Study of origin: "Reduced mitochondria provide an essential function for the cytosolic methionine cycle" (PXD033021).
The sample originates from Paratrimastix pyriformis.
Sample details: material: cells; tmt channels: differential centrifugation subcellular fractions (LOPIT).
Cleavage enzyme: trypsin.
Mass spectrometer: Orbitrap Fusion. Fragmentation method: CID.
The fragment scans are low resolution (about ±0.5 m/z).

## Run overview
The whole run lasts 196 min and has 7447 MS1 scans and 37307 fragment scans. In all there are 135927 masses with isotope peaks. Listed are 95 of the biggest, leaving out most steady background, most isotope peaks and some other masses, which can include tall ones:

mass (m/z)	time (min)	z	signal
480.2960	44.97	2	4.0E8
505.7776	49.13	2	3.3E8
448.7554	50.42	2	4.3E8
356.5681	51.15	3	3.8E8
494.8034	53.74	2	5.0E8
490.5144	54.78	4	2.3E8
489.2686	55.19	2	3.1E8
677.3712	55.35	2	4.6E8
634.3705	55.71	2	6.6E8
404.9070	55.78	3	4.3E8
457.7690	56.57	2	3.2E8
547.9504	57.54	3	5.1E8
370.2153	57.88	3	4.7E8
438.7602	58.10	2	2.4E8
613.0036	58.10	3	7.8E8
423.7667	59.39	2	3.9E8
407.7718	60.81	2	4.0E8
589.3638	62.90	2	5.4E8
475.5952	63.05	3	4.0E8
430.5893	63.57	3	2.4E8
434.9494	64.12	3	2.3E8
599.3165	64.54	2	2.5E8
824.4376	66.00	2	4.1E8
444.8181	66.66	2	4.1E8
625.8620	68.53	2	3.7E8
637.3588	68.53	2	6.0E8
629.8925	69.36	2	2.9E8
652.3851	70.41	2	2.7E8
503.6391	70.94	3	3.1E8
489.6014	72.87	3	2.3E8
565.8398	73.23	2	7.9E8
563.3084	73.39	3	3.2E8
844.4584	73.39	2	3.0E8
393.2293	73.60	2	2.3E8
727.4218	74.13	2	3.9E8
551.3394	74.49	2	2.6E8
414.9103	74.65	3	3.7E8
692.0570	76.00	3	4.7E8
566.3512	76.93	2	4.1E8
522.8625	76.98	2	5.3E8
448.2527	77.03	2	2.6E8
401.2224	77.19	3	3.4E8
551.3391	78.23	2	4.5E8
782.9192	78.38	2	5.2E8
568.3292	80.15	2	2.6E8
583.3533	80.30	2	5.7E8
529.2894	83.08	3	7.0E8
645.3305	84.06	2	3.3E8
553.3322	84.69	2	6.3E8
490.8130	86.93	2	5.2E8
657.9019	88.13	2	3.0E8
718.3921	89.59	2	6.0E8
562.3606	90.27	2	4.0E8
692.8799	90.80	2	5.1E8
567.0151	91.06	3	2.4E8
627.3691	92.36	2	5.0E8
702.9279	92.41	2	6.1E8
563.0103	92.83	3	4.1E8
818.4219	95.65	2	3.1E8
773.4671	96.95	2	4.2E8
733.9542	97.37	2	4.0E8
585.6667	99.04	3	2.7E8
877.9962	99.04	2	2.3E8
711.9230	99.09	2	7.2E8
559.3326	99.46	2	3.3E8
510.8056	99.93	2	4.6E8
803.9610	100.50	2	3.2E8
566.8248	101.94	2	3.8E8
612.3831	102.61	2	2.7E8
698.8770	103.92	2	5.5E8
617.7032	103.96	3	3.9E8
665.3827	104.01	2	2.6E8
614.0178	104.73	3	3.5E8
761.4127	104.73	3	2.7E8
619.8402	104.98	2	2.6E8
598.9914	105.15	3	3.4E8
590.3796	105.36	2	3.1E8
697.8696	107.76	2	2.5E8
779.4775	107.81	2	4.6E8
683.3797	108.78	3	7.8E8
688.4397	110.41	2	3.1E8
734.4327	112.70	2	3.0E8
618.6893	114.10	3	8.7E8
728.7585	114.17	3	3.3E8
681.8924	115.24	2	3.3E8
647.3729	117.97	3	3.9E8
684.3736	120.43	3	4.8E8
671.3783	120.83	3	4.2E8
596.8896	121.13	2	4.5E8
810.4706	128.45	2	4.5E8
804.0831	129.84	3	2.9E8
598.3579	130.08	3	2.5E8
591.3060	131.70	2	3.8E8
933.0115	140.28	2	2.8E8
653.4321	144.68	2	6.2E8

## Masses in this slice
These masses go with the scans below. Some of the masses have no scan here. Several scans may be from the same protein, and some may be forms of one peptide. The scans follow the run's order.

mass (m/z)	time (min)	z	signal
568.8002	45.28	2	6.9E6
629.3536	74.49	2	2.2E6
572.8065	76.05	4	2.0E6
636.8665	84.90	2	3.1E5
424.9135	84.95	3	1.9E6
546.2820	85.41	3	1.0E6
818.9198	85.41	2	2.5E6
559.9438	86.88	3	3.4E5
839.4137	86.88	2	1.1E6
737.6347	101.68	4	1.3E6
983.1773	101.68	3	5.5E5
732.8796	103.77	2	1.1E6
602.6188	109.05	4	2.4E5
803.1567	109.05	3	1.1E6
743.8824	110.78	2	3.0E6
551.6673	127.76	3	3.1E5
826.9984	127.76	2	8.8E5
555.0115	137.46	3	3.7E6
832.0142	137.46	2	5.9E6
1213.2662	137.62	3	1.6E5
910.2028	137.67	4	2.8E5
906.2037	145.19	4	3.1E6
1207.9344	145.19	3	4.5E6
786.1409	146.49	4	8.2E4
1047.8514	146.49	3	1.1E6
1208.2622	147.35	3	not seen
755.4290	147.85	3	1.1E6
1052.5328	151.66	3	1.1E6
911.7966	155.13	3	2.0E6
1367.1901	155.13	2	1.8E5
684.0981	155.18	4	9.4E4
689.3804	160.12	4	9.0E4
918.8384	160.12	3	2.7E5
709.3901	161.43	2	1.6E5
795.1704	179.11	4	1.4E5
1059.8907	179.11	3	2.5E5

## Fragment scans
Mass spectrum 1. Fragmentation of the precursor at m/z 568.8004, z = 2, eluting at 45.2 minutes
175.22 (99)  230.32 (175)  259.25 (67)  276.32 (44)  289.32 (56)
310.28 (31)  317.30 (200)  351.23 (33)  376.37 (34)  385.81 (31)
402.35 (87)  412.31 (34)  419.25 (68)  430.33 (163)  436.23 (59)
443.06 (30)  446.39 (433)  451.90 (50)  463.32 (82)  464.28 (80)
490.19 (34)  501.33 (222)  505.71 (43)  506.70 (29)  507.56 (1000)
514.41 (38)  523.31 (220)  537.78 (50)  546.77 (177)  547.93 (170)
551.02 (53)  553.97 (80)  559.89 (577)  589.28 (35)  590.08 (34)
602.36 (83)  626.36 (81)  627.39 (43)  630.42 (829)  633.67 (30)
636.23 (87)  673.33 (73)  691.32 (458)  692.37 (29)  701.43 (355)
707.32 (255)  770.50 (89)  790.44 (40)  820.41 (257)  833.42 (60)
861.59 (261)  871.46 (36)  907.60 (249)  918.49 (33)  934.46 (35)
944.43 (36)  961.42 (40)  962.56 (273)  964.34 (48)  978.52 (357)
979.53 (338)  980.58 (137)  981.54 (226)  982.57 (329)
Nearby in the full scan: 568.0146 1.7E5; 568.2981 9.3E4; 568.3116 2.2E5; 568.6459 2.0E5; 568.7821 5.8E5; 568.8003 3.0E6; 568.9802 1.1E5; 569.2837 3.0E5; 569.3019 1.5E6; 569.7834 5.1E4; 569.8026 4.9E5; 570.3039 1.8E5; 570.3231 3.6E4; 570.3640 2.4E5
Suggested sequence: (tmt)-SIAEAC(cam)TR - very high
Peak identities: 175.22 y1 | 259.25 y2-NH3 | 276.32 y2 | 289.32 a1 | 317.30 b1 | 402.35 a2 | 412.31 b2-H2O | 419.25 y3-NH3 | 430.33 b2 | 436.23 y3 | 490.19 y4-NH3 | 501.33 b3 | 559.89 parent-H2O++ | 630.42 b4 | 636.23 y5 | 701.43 b5 | 707.32 y6 | 820.41 y7 | 861.59 b6 | 944.43 b7-H2O | 962.56 b7

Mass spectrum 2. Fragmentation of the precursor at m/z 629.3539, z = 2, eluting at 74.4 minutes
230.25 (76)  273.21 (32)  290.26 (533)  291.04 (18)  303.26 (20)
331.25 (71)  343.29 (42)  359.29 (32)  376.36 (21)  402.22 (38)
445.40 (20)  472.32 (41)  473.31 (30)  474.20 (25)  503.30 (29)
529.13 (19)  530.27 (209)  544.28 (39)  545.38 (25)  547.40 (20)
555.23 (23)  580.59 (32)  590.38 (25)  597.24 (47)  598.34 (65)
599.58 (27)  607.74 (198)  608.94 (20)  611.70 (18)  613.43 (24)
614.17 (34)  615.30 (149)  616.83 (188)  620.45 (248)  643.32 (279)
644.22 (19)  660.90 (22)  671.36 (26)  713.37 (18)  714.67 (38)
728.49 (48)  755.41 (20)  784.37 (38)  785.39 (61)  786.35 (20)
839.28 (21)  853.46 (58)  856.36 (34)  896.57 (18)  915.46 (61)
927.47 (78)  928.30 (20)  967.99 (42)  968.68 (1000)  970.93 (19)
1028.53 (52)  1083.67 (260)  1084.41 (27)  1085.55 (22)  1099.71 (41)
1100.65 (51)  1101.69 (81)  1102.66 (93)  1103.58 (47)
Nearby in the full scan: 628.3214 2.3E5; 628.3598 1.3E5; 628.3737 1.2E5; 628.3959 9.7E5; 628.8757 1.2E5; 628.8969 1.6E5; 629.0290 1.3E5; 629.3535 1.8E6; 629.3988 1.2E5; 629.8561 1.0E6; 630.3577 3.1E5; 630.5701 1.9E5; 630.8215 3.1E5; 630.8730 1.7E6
Suggested sequence: (tmt)-TAQLPLDDR - very high
Peak identities: 273.21 y2-NH3 | 290.26 y2 | 303.26 a1 | 331.25 b1 | 402.22 b2 | 530.27 b3 | 597.24 y5-H2O | 598.34 y5-NH3 | 615.30 y5 | 620.45 parent-H2O++ | 643.32 b4 | 644.22 b4 isotope | 728.49 y6 | 853.46 b6 | 856.36 y7 | 927.47 y8 | 928.30 y8 isotope | 968.68 b7 | 1083.67 b8

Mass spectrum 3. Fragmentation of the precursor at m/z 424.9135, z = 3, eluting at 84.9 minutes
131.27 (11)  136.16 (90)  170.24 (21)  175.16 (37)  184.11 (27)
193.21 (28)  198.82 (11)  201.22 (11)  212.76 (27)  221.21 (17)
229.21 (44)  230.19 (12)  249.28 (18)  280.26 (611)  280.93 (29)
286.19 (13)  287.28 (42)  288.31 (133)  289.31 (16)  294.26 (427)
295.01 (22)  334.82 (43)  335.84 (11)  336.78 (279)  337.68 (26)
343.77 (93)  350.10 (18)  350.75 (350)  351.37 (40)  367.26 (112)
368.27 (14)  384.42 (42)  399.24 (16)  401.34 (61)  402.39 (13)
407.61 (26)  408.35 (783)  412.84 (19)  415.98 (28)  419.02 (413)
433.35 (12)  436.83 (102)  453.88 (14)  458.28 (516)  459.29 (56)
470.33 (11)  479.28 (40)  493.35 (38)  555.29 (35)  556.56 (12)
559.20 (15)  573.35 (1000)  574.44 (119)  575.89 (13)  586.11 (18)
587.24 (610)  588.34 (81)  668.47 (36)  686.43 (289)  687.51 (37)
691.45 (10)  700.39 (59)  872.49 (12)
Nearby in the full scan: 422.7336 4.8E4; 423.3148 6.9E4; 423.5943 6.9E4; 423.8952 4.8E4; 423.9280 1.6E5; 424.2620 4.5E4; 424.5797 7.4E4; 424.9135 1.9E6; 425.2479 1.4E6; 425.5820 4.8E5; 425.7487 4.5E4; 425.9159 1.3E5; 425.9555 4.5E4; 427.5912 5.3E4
Suggested sequence: (tmt)-HGYLDGLLR - very high
Peak identities: 136.16 imm Y | 175.16 y1 | 184.11 b1++ | 212.76 b2++ | 287.28 y5++ | 288.31 y2 | 294.26 b3++ | 334.82 y6-H2O++ | 343.77 y6++ | 350.75 b4++ | 367.26 b1 | 368.27 b1 isotope | 401.34 y3 | 402.39 y3 isotope | 408.35 b5++ | 419.02 parent-H2O+++ | 436.83 b6++ | 458.28 y4 | 459.29 y4 isotope | 493.35 b7++ | 555.29 y5-H2O | 573.35 y5 | 574.44 y5 isotope | 587.24 b3 | 588.34 b3 isotope | 668.47 y6-H2O | 686.43 y6 | 687.51 y6 isotope | 700.39 b4 | 872.49 b6

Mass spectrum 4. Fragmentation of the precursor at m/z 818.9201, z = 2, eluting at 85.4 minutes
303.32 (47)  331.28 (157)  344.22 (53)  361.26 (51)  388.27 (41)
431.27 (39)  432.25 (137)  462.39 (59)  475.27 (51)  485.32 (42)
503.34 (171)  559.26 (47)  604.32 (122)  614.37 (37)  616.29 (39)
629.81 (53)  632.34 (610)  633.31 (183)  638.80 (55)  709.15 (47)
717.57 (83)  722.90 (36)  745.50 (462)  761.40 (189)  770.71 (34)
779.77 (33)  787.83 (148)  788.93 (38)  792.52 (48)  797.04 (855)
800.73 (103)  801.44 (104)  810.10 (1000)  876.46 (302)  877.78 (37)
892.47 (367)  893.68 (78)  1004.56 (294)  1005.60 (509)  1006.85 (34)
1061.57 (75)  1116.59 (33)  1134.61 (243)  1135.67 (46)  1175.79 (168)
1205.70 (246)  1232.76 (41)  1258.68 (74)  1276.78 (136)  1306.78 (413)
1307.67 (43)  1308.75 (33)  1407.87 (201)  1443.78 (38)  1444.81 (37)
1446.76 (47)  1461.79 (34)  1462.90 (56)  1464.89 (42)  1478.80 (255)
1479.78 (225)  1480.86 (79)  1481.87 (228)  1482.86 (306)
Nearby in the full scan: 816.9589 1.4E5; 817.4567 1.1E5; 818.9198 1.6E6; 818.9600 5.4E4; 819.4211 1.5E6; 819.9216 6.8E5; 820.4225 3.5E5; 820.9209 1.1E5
Suggested sequence: (tmt)-TTAEIMQGNTWR - very high
Peak identities: 303.32 a1 | 331.28 b1 | 344.22 y2-NH3 | 361.26 y2 | 432.25 b2 | 462.39 y3 | 475.27 a3 | 485.32 b3-H2O | 503.34 b3 | 604.32 a4 | 614.37 b4-H2O | 616.29 y5-NH3 | 632.34 b4 | 717.57 a5 | 745.50 b5 | 761.40 y6 | 810.10 parent-H2O++ | 876.46 b6 | 892.47 y7 | 1004.56 b7 | 1005.60 y8 | 1061.57 b8 | 1116.59 y9-H2O | 1134.61 y9 | 1135.67 y9 isotope | 1175.79 b9 | 1205.70 y10 | 1258.68 b10-H2O | 1276.78 b10 | 1306.78 y11 | 1307.67 y11 isotope | 1462.90 b11

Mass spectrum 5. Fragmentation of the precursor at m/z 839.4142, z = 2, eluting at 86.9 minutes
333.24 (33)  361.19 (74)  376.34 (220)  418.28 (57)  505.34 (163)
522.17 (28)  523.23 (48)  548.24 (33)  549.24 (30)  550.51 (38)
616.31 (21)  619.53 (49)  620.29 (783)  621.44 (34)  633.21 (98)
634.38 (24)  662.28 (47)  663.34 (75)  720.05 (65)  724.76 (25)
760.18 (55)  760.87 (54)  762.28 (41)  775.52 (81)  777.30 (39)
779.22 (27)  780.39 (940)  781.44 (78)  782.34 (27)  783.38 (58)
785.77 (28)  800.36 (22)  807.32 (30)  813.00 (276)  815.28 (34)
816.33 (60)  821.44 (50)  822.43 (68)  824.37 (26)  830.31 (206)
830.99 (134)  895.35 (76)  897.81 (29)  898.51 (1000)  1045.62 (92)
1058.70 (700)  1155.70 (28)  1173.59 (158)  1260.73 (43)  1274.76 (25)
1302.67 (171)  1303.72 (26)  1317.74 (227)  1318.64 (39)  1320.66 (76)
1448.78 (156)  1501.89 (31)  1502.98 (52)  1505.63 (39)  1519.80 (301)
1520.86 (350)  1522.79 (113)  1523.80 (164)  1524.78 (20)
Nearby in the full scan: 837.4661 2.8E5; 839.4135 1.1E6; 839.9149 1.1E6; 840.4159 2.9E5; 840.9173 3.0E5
Suggested sequence: (tmt)-MGSDYDFQEK(tmt) - very high
Peak identities: 333.24 a1 | 361.19 b1 | 376.34 y1 | 418.28 b2 | 505.34 b3 or y2 | 620.29 b4 | 621.44 b4 isotope | 633.21 y3 | 634.38 y3 isotope | 780.39 y4 | 781.44 y4 isotope | 783.38 b5 | 830.31 parent-H2O++ | 898.51 b6 | 1045.62 b7 | 1058.70 y6 | 1173.59 y7 or b8 | 1260.73 y8 | 1302.67 b9 | 1303.72 b9 isotope | 1317.74 y9 | 1318.64 y9 isotope

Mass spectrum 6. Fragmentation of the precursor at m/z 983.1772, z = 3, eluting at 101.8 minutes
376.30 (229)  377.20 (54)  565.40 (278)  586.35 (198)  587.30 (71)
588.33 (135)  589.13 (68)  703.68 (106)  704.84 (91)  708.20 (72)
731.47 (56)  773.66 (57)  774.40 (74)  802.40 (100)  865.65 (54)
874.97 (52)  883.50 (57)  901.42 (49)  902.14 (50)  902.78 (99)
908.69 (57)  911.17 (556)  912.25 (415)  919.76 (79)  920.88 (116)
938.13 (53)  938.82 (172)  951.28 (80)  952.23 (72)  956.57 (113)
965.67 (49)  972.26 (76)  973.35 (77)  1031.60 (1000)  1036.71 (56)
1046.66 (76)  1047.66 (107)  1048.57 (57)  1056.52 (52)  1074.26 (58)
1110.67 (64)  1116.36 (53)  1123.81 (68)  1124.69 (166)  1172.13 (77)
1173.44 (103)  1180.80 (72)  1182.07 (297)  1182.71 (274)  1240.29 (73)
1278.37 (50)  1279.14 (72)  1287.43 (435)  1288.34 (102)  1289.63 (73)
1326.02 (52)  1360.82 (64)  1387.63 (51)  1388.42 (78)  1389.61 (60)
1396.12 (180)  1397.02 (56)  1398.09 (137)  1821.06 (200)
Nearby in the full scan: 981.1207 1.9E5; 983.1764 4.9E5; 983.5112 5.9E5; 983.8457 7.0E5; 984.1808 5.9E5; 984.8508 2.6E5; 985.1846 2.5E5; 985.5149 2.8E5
Suggested sequence: (tmt)-AAVDSVEAYRDVLQQQNENPDK(tmt) - high
Peak identities: 376.30 y1 | 377.20 y1 isotope | 586.35 b4 | 587.30 b4 isotope | 588.33 y3 | 703.68 b11++ | 901.42 b7 | 938.13 b15++ | 1056.52 y7-NH3 | 1123.81 b18++ | 1180.80 b19++ | 1182.07 y18++

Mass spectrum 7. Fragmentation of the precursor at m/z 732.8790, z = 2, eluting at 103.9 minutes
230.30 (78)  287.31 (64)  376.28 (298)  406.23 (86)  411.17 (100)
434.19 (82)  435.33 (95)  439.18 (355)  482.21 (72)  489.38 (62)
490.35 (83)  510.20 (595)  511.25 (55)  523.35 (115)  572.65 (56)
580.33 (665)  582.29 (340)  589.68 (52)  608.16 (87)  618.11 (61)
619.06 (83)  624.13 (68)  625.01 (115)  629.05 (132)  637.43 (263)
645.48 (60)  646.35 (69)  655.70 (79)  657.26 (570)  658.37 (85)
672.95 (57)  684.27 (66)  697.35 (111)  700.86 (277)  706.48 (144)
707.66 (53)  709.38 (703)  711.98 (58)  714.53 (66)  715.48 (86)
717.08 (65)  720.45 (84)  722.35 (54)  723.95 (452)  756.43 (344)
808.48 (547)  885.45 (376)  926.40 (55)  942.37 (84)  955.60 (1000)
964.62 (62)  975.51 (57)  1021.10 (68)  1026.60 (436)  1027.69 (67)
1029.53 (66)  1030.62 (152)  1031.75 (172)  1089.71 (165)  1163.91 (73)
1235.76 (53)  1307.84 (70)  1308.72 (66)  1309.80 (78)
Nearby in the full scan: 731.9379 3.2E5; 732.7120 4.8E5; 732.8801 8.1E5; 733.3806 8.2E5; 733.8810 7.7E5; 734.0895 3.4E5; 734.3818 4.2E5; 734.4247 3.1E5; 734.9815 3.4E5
Suggested sequence: (ac)-MQHAFVEGFK(tmt) - very high
Peak identities: 376.28 y1 | 411.17 a3 | 439.18 b3 | 482.21 a4 | 510.20 b4 | 511.25 b4 isotope | 523.35 y2 | 580.33 y3 | 582.29 y8++ | 637.43 y9-H2O++ | 646.35 y9++ | 657.26 b5 | 658.37 b5 isotope | 709.38 y4 | 723.95 parent-H2O++ | 756.43 b6 | 808.48 y5 | 885.45 b7 | 942.37 b8 | 955.60 y6 | 1026.60 y7 | 1027.69 y7 isotope

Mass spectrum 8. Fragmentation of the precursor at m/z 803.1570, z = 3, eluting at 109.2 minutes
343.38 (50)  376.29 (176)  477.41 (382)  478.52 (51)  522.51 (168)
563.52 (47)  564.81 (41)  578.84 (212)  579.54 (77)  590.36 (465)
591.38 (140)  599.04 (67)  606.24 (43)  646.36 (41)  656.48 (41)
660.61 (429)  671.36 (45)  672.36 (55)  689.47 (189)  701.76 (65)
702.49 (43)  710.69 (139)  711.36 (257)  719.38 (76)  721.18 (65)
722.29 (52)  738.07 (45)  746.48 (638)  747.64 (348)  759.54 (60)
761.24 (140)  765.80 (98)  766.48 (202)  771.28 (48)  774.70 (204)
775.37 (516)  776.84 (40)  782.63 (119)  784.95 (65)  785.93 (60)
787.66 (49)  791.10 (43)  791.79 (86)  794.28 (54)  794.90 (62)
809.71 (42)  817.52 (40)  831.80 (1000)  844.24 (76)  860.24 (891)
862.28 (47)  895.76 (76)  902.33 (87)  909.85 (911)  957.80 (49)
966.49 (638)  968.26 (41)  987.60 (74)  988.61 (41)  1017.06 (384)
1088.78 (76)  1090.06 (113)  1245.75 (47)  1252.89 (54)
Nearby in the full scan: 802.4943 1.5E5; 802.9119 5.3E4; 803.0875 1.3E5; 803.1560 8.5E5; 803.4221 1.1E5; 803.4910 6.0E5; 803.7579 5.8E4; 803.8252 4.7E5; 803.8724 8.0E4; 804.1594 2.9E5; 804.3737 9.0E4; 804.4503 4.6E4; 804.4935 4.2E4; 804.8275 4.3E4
Suggested sequence: (tmt)-K(tmt)NPSSALYTQLGVLTK(tmt) - very high
Peak identities: 376.29 y1 | 477.41 y2 | 478.52 y2 isotope | 522.51 b6++ | 578.84 b7++ | 590.36 y3 | 591.38 y3 isotope | 660.61 b8++ | 671.36 y4-H2O | 689.47 y4 | 711.36 b9++ | 746.48 y5 | 747.64 y5 isotope | 775.37 b10++ | 831.80 b11++ | 860.24 b12++ | 909.85 b13++ | 966.49 b14++ | 987.60 y7 | 988.61 y7 isotope | 1017.06 b15++ | 1088.78 y8

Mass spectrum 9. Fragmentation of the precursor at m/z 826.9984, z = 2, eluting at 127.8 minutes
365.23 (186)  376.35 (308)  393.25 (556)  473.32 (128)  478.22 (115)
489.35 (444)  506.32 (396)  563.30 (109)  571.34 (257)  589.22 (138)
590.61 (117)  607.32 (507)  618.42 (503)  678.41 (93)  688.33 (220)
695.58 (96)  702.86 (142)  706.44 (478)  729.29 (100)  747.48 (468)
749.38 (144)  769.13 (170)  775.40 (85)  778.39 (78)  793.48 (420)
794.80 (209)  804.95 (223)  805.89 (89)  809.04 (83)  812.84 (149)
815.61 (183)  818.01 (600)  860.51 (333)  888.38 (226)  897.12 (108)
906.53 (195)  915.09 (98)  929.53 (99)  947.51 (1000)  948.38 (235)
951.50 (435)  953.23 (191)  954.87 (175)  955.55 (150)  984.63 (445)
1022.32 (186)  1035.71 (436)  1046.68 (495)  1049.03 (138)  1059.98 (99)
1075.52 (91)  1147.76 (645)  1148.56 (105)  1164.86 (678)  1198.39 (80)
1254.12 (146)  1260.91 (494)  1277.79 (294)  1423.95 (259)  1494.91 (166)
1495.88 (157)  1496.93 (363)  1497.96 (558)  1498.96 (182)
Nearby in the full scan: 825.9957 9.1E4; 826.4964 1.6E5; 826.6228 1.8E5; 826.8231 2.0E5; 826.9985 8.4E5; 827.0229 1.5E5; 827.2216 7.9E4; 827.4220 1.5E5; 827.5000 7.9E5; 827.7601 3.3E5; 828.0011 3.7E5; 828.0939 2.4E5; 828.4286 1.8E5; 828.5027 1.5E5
Suggested sequence: (tmt)-YLTVSLEELK(tmt) - very high
Peak identities: 365.23 a1 | 376.35 y1 | 393.25 b1 | 478.22 a2 | 489.35 y2 | 506.32 b2 | 607.32 b3 | 618.42 y3 | 678.41 a4 | 706.44 b4 | 747.48 y4 | 775.40 b5-H2O | 793.48 b5 | 818.01 parent-H2O++ | 860.51 y5 | 906.53 b6 | 929.53 y6-H2O | 947.51 y6 | 948.38 y6 isotope | 1035.71 b7 | 1046.68 y7 | 1147.76 y8 | 1260.91 y9 | 1277.79 b9

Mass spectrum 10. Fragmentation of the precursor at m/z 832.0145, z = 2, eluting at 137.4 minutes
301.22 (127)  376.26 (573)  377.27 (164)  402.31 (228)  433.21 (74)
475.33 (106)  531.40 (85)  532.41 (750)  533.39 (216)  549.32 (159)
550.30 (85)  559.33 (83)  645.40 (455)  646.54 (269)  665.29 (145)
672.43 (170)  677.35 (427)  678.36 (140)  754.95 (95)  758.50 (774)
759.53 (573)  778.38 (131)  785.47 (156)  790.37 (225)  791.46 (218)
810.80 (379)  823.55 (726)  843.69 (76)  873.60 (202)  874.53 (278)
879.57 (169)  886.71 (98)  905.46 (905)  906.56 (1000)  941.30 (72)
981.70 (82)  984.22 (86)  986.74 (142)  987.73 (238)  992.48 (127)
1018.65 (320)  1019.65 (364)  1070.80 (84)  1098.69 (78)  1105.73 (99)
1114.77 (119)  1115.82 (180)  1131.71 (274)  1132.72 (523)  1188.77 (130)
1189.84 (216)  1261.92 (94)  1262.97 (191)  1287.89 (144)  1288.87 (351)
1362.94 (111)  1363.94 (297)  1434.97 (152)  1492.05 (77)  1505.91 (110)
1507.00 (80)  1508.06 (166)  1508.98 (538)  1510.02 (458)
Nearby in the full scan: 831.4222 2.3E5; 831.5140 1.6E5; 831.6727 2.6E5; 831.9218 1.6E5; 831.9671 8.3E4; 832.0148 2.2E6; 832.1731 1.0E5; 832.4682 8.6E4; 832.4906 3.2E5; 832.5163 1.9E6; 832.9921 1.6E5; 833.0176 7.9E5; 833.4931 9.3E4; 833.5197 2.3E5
Suggested sequence: (tmt)-ATFQLDILGVK(tmt) - very high
Peak identities: 301.22 b1 | 376.26 y1 | 377.27 y1 isotope | 402.31 b2 | 475.33 y2 | 531.40 b3-H2O | 532.41 y3 | 533.39 y3 isotope | 549.32 b3 | 645.40 y4 | 677.35 b4 | 678.36 b4 isotope | 758.50 y5 | 790.37 b5 | 873.60 y6 | 905.46 b6 | 986.74 y7 | 1018.65 b7 | 1114.77 y8 | 1131.71 b8 | 1188.77 b9 | 1362.94 y10

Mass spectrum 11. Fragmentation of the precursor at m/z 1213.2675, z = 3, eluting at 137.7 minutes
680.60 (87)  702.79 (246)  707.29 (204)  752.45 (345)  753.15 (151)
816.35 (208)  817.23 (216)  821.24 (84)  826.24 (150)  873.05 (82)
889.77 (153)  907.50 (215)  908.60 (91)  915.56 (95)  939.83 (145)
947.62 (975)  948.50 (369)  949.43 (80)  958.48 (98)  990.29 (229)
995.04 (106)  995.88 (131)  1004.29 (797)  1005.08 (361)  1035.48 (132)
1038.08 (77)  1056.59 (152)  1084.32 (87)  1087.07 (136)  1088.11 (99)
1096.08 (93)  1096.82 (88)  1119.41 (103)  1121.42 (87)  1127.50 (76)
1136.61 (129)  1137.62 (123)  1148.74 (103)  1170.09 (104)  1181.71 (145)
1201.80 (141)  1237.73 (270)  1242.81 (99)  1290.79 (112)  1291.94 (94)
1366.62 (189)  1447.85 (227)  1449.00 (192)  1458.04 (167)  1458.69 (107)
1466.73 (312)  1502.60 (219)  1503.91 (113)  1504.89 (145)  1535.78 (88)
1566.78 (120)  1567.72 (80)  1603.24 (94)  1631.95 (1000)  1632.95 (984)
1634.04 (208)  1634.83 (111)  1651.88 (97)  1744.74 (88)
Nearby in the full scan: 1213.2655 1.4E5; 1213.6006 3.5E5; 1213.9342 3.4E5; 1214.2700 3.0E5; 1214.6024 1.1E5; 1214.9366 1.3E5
Suggested sequence: (tmt)-VHLM(ox)NTDYANVFQDLPSPLTTQSIAEAC(cam)TR - very high
Peak identities: 707.29 y6 | 752.45 b11++ | 816.35 y15++ | 826.24 b12++ | 873.05 y16++ | 907.50 y8 | 908.60 y8 isotope | 947.62 b14++ | 1004.29 b15++ | 1035.48 y9 | 1056.59 b7 | 1096.08 b17++ | 1136.61 y10 | 1237.73 y11 | 1242.81 b20-H2O++ | 1290.79 b9 | 1366.62 b22++ | 1447.85 y13 | 1449.00 y13 isotope | 1466.73 b24++ | 1503.91 b11 | 1566.78 b26++ | 1631.95 y15 | 1632.95 y15 isotope

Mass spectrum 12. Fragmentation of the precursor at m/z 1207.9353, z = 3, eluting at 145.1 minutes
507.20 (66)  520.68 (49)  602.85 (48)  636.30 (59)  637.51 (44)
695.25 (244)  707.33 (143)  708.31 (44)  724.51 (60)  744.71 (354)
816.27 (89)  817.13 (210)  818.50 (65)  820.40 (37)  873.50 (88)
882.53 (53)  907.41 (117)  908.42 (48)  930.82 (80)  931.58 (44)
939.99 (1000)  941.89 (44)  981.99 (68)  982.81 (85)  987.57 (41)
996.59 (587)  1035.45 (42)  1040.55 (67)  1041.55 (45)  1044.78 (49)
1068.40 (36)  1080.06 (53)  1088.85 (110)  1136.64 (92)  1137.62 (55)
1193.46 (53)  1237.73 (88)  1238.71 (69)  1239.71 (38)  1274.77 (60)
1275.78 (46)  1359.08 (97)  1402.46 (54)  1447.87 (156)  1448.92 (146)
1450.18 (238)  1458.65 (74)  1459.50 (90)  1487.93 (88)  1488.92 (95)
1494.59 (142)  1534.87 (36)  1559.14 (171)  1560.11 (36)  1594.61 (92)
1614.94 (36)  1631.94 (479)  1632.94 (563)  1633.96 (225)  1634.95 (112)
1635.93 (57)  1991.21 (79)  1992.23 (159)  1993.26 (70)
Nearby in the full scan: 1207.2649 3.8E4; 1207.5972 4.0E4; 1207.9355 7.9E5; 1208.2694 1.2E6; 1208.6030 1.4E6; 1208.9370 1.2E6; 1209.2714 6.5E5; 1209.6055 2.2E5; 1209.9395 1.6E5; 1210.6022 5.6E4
Relative to scan 11, the neutral mass is about 16.00 Da lighter. Recurring here: scan 11's y6, y8, y10, y11, y13, y15 and y15++. Moved by the same mass, divided by the ion's charge: that scan's b7 to 1040.55, b9 to 1274.77, b11 to 1487.93, b11++ to 744.71, b24++ to 1458.65.
Suggested sequence: (tmt)-VHLMNTDYANVFQDLPSPLTTQSIAEAC(cam)TR - very high
Peak identities: 507.20 y4 | 636.30 y5 | 695.25 b10++ | 707.33 y6 | 708.31 y6 isotope | 724.51 y13++ | 744.71 b11++ | 816.27 y15++ | 820.40 y7 | 907.41 y8 | 908.42 y8 isotope | 930.82 y17++ | 1040.55 b7 | 1041.55 b7 isotope | 1044.78 b16++ | 1068.40 y19++ | 1136.64 y10 | 1137.62 y10 isotope | 1193.46 b19++ | 1237.73 y11 | 1238.71 y11 isotope | 1274.77 b9 | 1275.78 b9 isotope | 1447.87 y13 | 1448.92 y13 isotope | 1458.65 b24++ | 1487.93 b11 | 1488.92 b11 isotope | 1534.87 y14 | 1614.94 y15-NH3 | 1631.94 y15 | 1632.94 y15 isotope | 1991.21 b15

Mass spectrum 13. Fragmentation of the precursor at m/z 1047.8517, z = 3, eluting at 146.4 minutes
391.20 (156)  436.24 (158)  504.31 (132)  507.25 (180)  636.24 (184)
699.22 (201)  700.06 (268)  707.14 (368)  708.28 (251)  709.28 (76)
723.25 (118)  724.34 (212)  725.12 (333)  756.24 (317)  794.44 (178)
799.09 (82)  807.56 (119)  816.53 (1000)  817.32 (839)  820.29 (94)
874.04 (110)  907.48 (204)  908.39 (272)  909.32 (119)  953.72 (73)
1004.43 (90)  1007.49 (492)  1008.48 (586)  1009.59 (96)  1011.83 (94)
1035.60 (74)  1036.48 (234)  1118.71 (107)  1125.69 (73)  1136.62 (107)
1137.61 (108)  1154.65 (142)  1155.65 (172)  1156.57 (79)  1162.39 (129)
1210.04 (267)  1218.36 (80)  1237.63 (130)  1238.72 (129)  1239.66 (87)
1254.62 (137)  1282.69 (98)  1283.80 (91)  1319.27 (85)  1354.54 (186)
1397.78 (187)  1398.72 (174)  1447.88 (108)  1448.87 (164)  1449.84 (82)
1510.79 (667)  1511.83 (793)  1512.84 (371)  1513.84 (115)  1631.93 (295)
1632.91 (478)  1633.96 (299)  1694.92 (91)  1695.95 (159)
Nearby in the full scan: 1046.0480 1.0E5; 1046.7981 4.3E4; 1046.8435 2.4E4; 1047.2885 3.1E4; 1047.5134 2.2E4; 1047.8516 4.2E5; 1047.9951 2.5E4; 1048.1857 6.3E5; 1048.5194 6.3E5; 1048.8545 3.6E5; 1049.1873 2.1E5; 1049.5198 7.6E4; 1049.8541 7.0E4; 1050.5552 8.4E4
Relative to scan 12, this peptide measures about 480.25 Da lighter. Shared peaks include that scan's y6, y7, y8, y10, y11, y13++, y15 and y15++. Shifted by that mass, divided by the ion's charge: scan 12's b9 to 794.44 (b5 here), b11 to 1007.49 (b7 here), b15 to 1510.79 (b11 here), b24++ to 1218.36 (b20++ here).
Suggested sequence: (tmt)-NTDYANVFQDLPSPLTTQSIAEAC(cam)TR - very high
Peak identities: 436.24 y3 | 507.25 y4 | 636.24 y5 | 707.14 y6 | 723.25 b4 | 724.34 y13++ | 794.44 b5 | 807.56 y15-H2O++ | 816.53 y15++ | 820.29 y7 | 907.48 y8 | 908.39 b6 | 909.32 b6 isotope | 1007.49 b7 | 1035.60 y9 | 1136.62 y10 | 1137.61 b8-NH3 | 1154.65 b8 | 1210.04 y22++ | 1218.36 b20++ | 1237.63 y11 | 1254.62 a9 | 1282.69 b9 or y23-H2O++ | 1397.78 b10 | 1398.72 b10 isotope | 1510.79 b11 | 1631.93 y15 | 1694.92 b13

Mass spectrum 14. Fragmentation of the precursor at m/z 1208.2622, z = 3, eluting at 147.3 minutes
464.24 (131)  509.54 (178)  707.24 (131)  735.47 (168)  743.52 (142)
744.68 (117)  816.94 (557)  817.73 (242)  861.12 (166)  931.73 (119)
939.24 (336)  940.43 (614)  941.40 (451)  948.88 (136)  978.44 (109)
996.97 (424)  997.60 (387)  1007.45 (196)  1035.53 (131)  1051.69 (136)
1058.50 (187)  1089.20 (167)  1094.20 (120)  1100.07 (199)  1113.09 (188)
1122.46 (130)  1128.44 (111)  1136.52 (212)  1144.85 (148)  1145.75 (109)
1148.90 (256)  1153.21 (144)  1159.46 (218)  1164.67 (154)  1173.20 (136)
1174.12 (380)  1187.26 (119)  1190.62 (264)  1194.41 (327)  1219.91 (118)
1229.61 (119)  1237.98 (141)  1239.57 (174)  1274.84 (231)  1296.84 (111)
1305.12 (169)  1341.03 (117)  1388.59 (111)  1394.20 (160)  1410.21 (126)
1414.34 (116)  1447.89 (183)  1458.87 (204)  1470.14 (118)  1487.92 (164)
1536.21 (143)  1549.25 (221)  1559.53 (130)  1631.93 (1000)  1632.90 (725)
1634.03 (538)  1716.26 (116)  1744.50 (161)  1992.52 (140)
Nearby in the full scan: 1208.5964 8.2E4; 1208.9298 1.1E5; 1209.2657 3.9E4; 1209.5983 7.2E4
Against scan 12, the neutral mass is about 0.98 Da heavier. Recurring here: that scan's b9, b11, b24++, y6, y10, y13 and y15.
Suggested sequence: (tmt)-VHLMNTDYANVFQ(deam)DLPSPLTTQSIAEAC(cam)TR - low; or (tmt)-VHLMN(deam)TDYANVFQDLPSPLTTQSIAEAC(cam)TR - very low; or (tmt)-VHLMNTDYAN(deam)VFQDLPSPLTTQSIAEAC(cam)TR - very low
Same sequence; the site is what is uncertain.
Peak identities, assuming the first: 707.24 y6 | 940.43 b14++ | 996.97 b15++ | 1035.53 y9 | 1128.44 b18-H2O++ | 1136.52 y10 | 1274.84 b9 | 1447.89 y13 | 1458.87 b24++ | 1487.92 b11 | 1631.93 y15 | 1632.90 y15 isotope

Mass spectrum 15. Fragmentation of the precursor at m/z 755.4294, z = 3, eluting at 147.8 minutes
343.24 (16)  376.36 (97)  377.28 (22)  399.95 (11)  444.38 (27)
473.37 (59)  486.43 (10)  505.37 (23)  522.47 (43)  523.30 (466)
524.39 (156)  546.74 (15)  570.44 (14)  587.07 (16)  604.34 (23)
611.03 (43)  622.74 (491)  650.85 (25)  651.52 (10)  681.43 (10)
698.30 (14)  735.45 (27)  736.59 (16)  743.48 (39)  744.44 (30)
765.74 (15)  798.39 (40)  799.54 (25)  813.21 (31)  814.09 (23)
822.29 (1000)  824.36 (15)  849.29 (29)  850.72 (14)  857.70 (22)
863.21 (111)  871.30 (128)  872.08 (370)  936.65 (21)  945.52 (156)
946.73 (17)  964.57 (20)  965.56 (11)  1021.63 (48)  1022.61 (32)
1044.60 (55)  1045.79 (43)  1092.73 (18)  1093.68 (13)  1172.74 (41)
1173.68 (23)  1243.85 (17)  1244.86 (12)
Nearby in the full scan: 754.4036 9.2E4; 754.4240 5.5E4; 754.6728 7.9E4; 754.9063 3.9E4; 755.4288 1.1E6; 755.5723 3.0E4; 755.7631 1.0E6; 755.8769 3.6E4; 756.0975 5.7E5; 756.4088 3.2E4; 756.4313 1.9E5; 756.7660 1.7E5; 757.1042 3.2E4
Suggested sequence: (tmt)-ITPEQFVQAGDNLVFK(tmt) - very high
Peak identities: 376.36 y1 | 377.28 y1 isotope | 444.38 b2 | 505.37 y2-H2O | 523.30 y2 | 524.39 y2 isotope | 604.34 y3-H2O | 611.03 y9++ | 622.74 b9++ | 650.85 b10++ | 735.45 y4 | 736.59 y4 isotope | 798.39 b5 | 799.54 b5 isotope | 822.29 b13++ | 871.30 b14++ | 945.52 b6 | 964.57 y6 | 965.56 y6 isotope | 1021.63 y7 | 1022.61 y7 isotope | 1044.60 b7 | 1045.79 b7 isotope | 1172.74 b8 | 1173.68 b8 isotope

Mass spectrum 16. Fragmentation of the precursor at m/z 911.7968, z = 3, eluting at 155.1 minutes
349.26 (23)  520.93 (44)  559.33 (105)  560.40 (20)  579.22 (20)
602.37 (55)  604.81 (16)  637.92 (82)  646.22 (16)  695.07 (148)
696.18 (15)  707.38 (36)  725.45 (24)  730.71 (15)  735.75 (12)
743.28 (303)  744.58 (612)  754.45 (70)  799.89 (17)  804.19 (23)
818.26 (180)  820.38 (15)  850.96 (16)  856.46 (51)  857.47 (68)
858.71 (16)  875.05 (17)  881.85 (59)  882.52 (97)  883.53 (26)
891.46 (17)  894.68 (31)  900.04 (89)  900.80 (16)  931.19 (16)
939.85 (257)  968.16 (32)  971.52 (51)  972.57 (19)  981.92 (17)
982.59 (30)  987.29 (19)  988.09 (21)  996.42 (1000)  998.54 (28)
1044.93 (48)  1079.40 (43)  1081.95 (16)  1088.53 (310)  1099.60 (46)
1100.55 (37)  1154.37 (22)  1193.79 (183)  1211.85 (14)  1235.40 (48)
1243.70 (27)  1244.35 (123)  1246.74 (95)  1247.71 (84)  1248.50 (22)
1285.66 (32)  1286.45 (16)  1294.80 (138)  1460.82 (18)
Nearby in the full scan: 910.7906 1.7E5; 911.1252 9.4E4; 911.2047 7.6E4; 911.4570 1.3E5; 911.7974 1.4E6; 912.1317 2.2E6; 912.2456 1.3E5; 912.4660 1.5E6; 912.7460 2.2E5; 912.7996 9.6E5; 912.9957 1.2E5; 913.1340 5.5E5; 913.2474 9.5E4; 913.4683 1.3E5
Compared with scan 12, the neutral mass is about 888.42 Da lighter. Recurring here: that scan's b10++ and b11++. Shifted by that mass: scan 12's y11 to 349.26 (y3 here), y13 to 559.33 (y5 here), y15 to 743.28 (y7 here).
Suggested sequence: (tmt)-VHLMNTDYANVFQDLPSPLTTQ - very high
Peak identities: 349.26 y3 | 520.93 b7++ | 559.33 y5 | 560.40 y5 isotope | 602.37 b8++ | 637.92 b9++ | 695.07 b10++ | 725.45 y7-H2O | 743.28 y7 | 744.58 b11++ | 818.26 b12++ | 856.46 y8 | 881.85 b13++ | 939.85 b14++ | 971.52 y9 | 972.57 y9 isotope | 996.42 b15++ | 1088.53 b17++ | 1099.60 y10 | 1100.55 y10 isotope | 1243.70 b20++ | 1246.74 y11 | 1247.71 y11 isotope

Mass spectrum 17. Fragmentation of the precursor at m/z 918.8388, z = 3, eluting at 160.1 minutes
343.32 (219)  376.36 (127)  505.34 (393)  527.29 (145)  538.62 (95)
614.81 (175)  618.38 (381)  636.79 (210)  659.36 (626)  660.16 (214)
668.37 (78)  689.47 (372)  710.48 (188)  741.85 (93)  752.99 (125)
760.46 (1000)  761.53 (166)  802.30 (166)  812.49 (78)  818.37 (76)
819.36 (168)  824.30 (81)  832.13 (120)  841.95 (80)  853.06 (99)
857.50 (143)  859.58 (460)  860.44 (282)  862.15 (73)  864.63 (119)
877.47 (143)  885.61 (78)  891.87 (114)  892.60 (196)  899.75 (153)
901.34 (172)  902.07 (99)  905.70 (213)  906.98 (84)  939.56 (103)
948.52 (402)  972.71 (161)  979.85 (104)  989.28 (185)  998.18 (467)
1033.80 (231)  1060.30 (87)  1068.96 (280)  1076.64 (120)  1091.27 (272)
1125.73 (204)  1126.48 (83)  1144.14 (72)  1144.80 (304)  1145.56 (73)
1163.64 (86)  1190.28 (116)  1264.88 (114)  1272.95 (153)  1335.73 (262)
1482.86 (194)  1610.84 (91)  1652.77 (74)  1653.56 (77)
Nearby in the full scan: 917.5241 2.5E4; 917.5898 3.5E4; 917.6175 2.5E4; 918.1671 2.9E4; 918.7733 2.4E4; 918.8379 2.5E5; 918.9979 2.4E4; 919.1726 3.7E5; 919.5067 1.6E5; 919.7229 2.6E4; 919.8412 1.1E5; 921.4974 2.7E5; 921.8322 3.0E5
Suggested sequence: (tmt)-IPSFSVDTSTAFQN(deam)GLVAAIEK(tmt) - high
Peak identities: 343.32 b1 | 376.36 y1 | 505.34 y2 | 527.29 b3 | 618.38 y3 | 659.36 b11-H2O++ | 668.37 b11++ | 689.47 y4 | 710.48 y11++ | 741.85 b12++ | 760.46 y5 | 859.58 y6 | 891.87 b15++ | 972.71 y7 | 989.28 b17-H2O++ or y17-NH3++ | 998.18 b17++ | 1033.80 b18++ | 1060.30 b19-H2O++ | 1068.96 b19++ | 1076.64 b8 | 1125.73 b20++ | 1144.80 y9 | 1163.64 b9 | 1190.28 b21++ | 1335.73 b11 | 1482.86 b12 | 1610.84 b13

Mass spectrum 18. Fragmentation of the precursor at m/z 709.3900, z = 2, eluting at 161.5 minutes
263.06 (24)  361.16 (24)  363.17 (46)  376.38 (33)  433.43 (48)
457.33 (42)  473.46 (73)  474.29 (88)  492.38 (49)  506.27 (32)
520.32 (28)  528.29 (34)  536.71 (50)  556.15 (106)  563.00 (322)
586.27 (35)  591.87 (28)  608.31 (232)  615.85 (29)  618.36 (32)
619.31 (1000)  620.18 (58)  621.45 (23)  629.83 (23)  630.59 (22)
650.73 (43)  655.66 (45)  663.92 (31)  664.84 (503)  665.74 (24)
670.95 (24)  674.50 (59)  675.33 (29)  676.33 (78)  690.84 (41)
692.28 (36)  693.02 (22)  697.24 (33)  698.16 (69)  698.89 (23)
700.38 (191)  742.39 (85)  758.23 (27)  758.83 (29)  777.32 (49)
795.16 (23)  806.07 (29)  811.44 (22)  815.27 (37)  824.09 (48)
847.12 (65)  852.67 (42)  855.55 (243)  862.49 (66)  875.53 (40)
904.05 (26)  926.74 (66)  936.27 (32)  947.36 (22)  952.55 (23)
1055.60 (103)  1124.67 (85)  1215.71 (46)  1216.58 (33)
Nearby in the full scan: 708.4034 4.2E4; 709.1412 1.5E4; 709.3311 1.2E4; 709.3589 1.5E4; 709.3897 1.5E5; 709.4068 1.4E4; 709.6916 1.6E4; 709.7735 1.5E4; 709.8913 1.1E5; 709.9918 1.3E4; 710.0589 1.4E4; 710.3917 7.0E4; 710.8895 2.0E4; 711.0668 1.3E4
Suggested sequence: (tmt)-NIVWIAEC(cam)IA - very high
Peak identities: 363.17 y3 | 457.33 b2 | 474.29 y4-H2O | 492.38 y4 | 528.29 a3 | 556.15 b3 | 563.00 y5 | 676.33 y6 | 700.38 parent-H2O++ | 742.39 b4 | 855.55 b5 | 862.49 y7 | 926.74 b6 | 1055.60 b7 | 1215.71 b8 | 1216.58 b8 isotope

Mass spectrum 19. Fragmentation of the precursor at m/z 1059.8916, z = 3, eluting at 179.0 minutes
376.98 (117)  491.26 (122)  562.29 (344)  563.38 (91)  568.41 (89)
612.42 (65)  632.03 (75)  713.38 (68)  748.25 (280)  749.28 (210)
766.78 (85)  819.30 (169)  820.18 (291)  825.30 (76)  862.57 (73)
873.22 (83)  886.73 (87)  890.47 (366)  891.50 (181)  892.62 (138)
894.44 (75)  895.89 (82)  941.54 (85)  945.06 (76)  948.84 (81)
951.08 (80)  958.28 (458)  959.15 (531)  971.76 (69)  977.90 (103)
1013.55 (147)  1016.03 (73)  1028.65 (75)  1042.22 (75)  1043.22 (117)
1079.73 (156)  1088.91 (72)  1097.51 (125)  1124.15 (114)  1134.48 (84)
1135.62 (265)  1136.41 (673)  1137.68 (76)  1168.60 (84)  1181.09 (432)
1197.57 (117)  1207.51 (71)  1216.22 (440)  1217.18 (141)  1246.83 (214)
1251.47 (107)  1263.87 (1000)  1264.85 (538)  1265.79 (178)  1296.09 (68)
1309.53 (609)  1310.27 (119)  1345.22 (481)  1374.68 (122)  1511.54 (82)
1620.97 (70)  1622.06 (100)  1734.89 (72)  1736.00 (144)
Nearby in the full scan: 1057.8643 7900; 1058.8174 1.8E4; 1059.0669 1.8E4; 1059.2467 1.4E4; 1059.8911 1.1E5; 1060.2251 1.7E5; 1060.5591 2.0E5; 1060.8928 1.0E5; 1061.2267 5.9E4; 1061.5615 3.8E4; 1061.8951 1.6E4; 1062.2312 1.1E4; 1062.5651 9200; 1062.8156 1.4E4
Suggested sequence: (tmt)-VIGISYDASQPMQDPLETIAAWADK(tmt) - high
Peak identities: 491.26 y2 | 562.29 y3 | 563.38 y3 isotope | 568.41 b9++ | 612.42 b4 | 748.25 y4 | 819.30 y5 | 862.57 b6 | 890.47 y6 | 891.50 y6 isotope | 958.28 y15++ | 1028.65 b17-H2O++ | 1135.62 b9 | 1263.87 b10 | 1264.85 b10 isotope | 1734.89 b14

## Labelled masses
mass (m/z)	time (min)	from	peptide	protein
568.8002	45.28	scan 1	(tmt)-SIAEAC(cam)TR	V-type proton ATPase subunit (A0ABQ8UM46)
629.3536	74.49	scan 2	(tmt)-TAQLPLDDR	bleomycin hydrolase (A0ABQ8UWC1)
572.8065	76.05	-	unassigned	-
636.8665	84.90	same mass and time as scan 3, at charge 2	(tmt)-HGYLDGLLR	V-type proton ATPase subunit (A0ABQ8UM46)
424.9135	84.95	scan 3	(tmt)-HGYLDGLLR	V-type proton ATPase subunit (A0ABQ8UM46)
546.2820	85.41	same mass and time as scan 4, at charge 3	(tmt)-TTAEIMQGNTWR	Ribosome biogenesis protein NSA2 (A0ABQ8UME6)
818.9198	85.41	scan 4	(tmt)-TTAEIMQGNTWR	Ribosome biogenesis protein NSA2 (A0ABQ8UME6)
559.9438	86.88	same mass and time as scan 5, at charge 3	(tmt)-MGSDYDFQEK(tmt)	Tail specific protease domain-containing protein (A0ABQ8UNG7)
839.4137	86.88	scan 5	(tmt)-MGSDYDFQEK(tmt)	Tail specific protease domain-containing protein (A0ABQ8UNG7)
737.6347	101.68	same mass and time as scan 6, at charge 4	(tmt)-AAVDSVEAYRDVLQQQNENPDK(tmt)	V-type proton ATPase subunit (A0ABQ8UM46)
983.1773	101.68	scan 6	(tmt)-AAVDSVEAYRDVLQQQNENPDK(tmt)	V-type proton ATPase subunit (A0ABQ8UM46)
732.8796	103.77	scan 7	(ac)-MQHAFVEGFK(tmt)	Autophagy-related protein 3 (A0ABQ8UB48)
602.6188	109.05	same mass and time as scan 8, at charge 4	(tmt)-K(tmt)NPSSALYTQLGVLTK(tmt)	Ribosome biogenesis protein NSA2 (A0ABQ8UME6)
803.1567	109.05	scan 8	(tmt)-K(tmt)NPSSALYTQLGVLTK(tmt)	Ribosome biogenesis protein NSA2 (A0ABQ8UME6)
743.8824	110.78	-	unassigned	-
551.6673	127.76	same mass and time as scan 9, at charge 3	(tmt)-YLTVSLEELK(tmt)	bleomycin hydrolase (A0ABQ8UWC1)
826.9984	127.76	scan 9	(tmt)-YLTVSLEELK(tmt)	bleomycin hydrolase (A0ABQ8UWC1)
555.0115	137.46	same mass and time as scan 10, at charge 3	(tmt)-ATFQLDILGVK(tmt)	Ribosome biogenesis protein NSA2 (A0ABQ8UME6)
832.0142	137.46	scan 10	(tmt)-ATFQLDILGVK(tmt)	Ribosome biogenesis protein NSA2 (A0ABQ8UME6)
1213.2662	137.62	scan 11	(tmt)-VHLM(ox)NTDYANVFQDLPSPLTTQSIAEAC(cam)TR	V-type proton ATPase subunit (A0ABQ8UM46)
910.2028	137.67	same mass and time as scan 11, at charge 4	(tmt)-VHLM(ox)NTDYANVFQDLPSPLTTQSIAEAC(cam)TR	V-type proton ATPase subunit (A0ABQ8UM46)
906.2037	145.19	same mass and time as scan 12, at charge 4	(tmt)-VHLMNTDYANVFQDLPSPLTTQSIAEAC(cam)TR	V-type proton ATPase subunit (A0ABQ8UM46)
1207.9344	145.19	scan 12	(tmt)-VHLMNTDYANVFQDLPSPLTTQSIAEAC(cam)TR	V-type proton ATPase subunit (A0ABQ8UM46)
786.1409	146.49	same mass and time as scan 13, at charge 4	(tmt)-NTDYANVFQDLPSPLTTQSIAEAC(cam)TR	V-type proton ATPase subunit (A0ABQ8UM46)
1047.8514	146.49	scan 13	(tmt)-NTDYANVFQDLPSPLTTQSIAEAC(cam)TR	V-type proton ATPase subunit (A0ABQ8UM46)
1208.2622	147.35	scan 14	(tmt)-VHLMNTDYANVFQ(deam)DLPSPLTTQSIAEAC(cam)TR (uncertain)	V-type proton ATPase subunit (A0ABQ8UM46), if the peptide is right
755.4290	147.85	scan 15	(tmt)-ITPEQFVQAGDNLVFK(tmt)	Autophagy-related protein 3 (A0ABQ8UB48)
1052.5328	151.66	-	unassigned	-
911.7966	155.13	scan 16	(tmt)-VHLMNTDYANVFQDLPSPLTTQ	V-type proton ATPase subunit (A0ABQ8UM46)
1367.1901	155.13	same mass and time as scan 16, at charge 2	(tmt)-VHLMNTDYANVFQDLPSPLTTQ	V-type proton ATPase subunit (A0ABQ8UM46)
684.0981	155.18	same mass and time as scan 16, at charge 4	(tmt)-VHLMNTDYANVFQDLPSPLTTQ	V-type proton ATPase subunit (A0ABQ8UM46)
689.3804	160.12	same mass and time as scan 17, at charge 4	(tmt)-IPSFSVDTSTAFQN(deam)GLVAAIEK(tmt)	Tail specific protease domain-containing protein (A0ABQ8UNG7)
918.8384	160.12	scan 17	(tmt)-IPSFSVDTSTAFQN(deam)GLVAAIEK(tmt)	Tail specific protease domain-containing protein (A0ABQ8UNG7)
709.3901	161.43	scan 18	(tmt)-NIVWIAEC(cam)IA	V-type proton ATPase subunit (A0ABQ8UM46)
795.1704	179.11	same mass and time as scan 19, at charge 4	(tmt)-VIGISYDASQPMQDPLETIAAWADK(tmt)	Tail specific protease domain-containing protein (A0ABQ8UNG7)
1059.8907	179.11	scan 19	(tmt)-VIGISYDASQPMQDPLETIAAWADK(tmt)	Tail specific protease domain-containing protein (A0ABQ8UNG7)

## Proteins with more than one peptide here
- Scans 1, 3, 6, 11, 12, 13, 16 and 18: 7 peptides of V-type proton ATPase subunit (PAPYR_3653, A0ABQ8UM46). These scans cover residues 8-16, 42-71, 308-329 and 369-378 of its 392 residues. Scan 14 may belong here too.
- Scans 2 and 9: 2 peptides of bleomycin hydrolase (PAPYR_1056, A0ABQ8UWC1). These scans cover residues 93-101 and 354-363 of its 615 residues.
- Scans 4, 8 and 10: 3 peptides of Ribosome biogenesis protein NSA2 (PAPYR_5619, A0ABQ8UME6). These scans cover residues 1865-1891 and 2130-2141 of its 2323 residues.
- Scans 5, 17 and 19: 3 peptides of Tail specific protease domain-containing protein (PAPYR_5955, A0ABQ8UNG7). These scans cover residues 98-107, 174-198 and 356-377 of its 501 residues.
- Scans 7 and 15: 2 peptides of Autophagy-related protein 3 (PAPYR_10356, A0ABQ8UB48). These scans cover residues 1-10 and 31-46 of its 342 residues.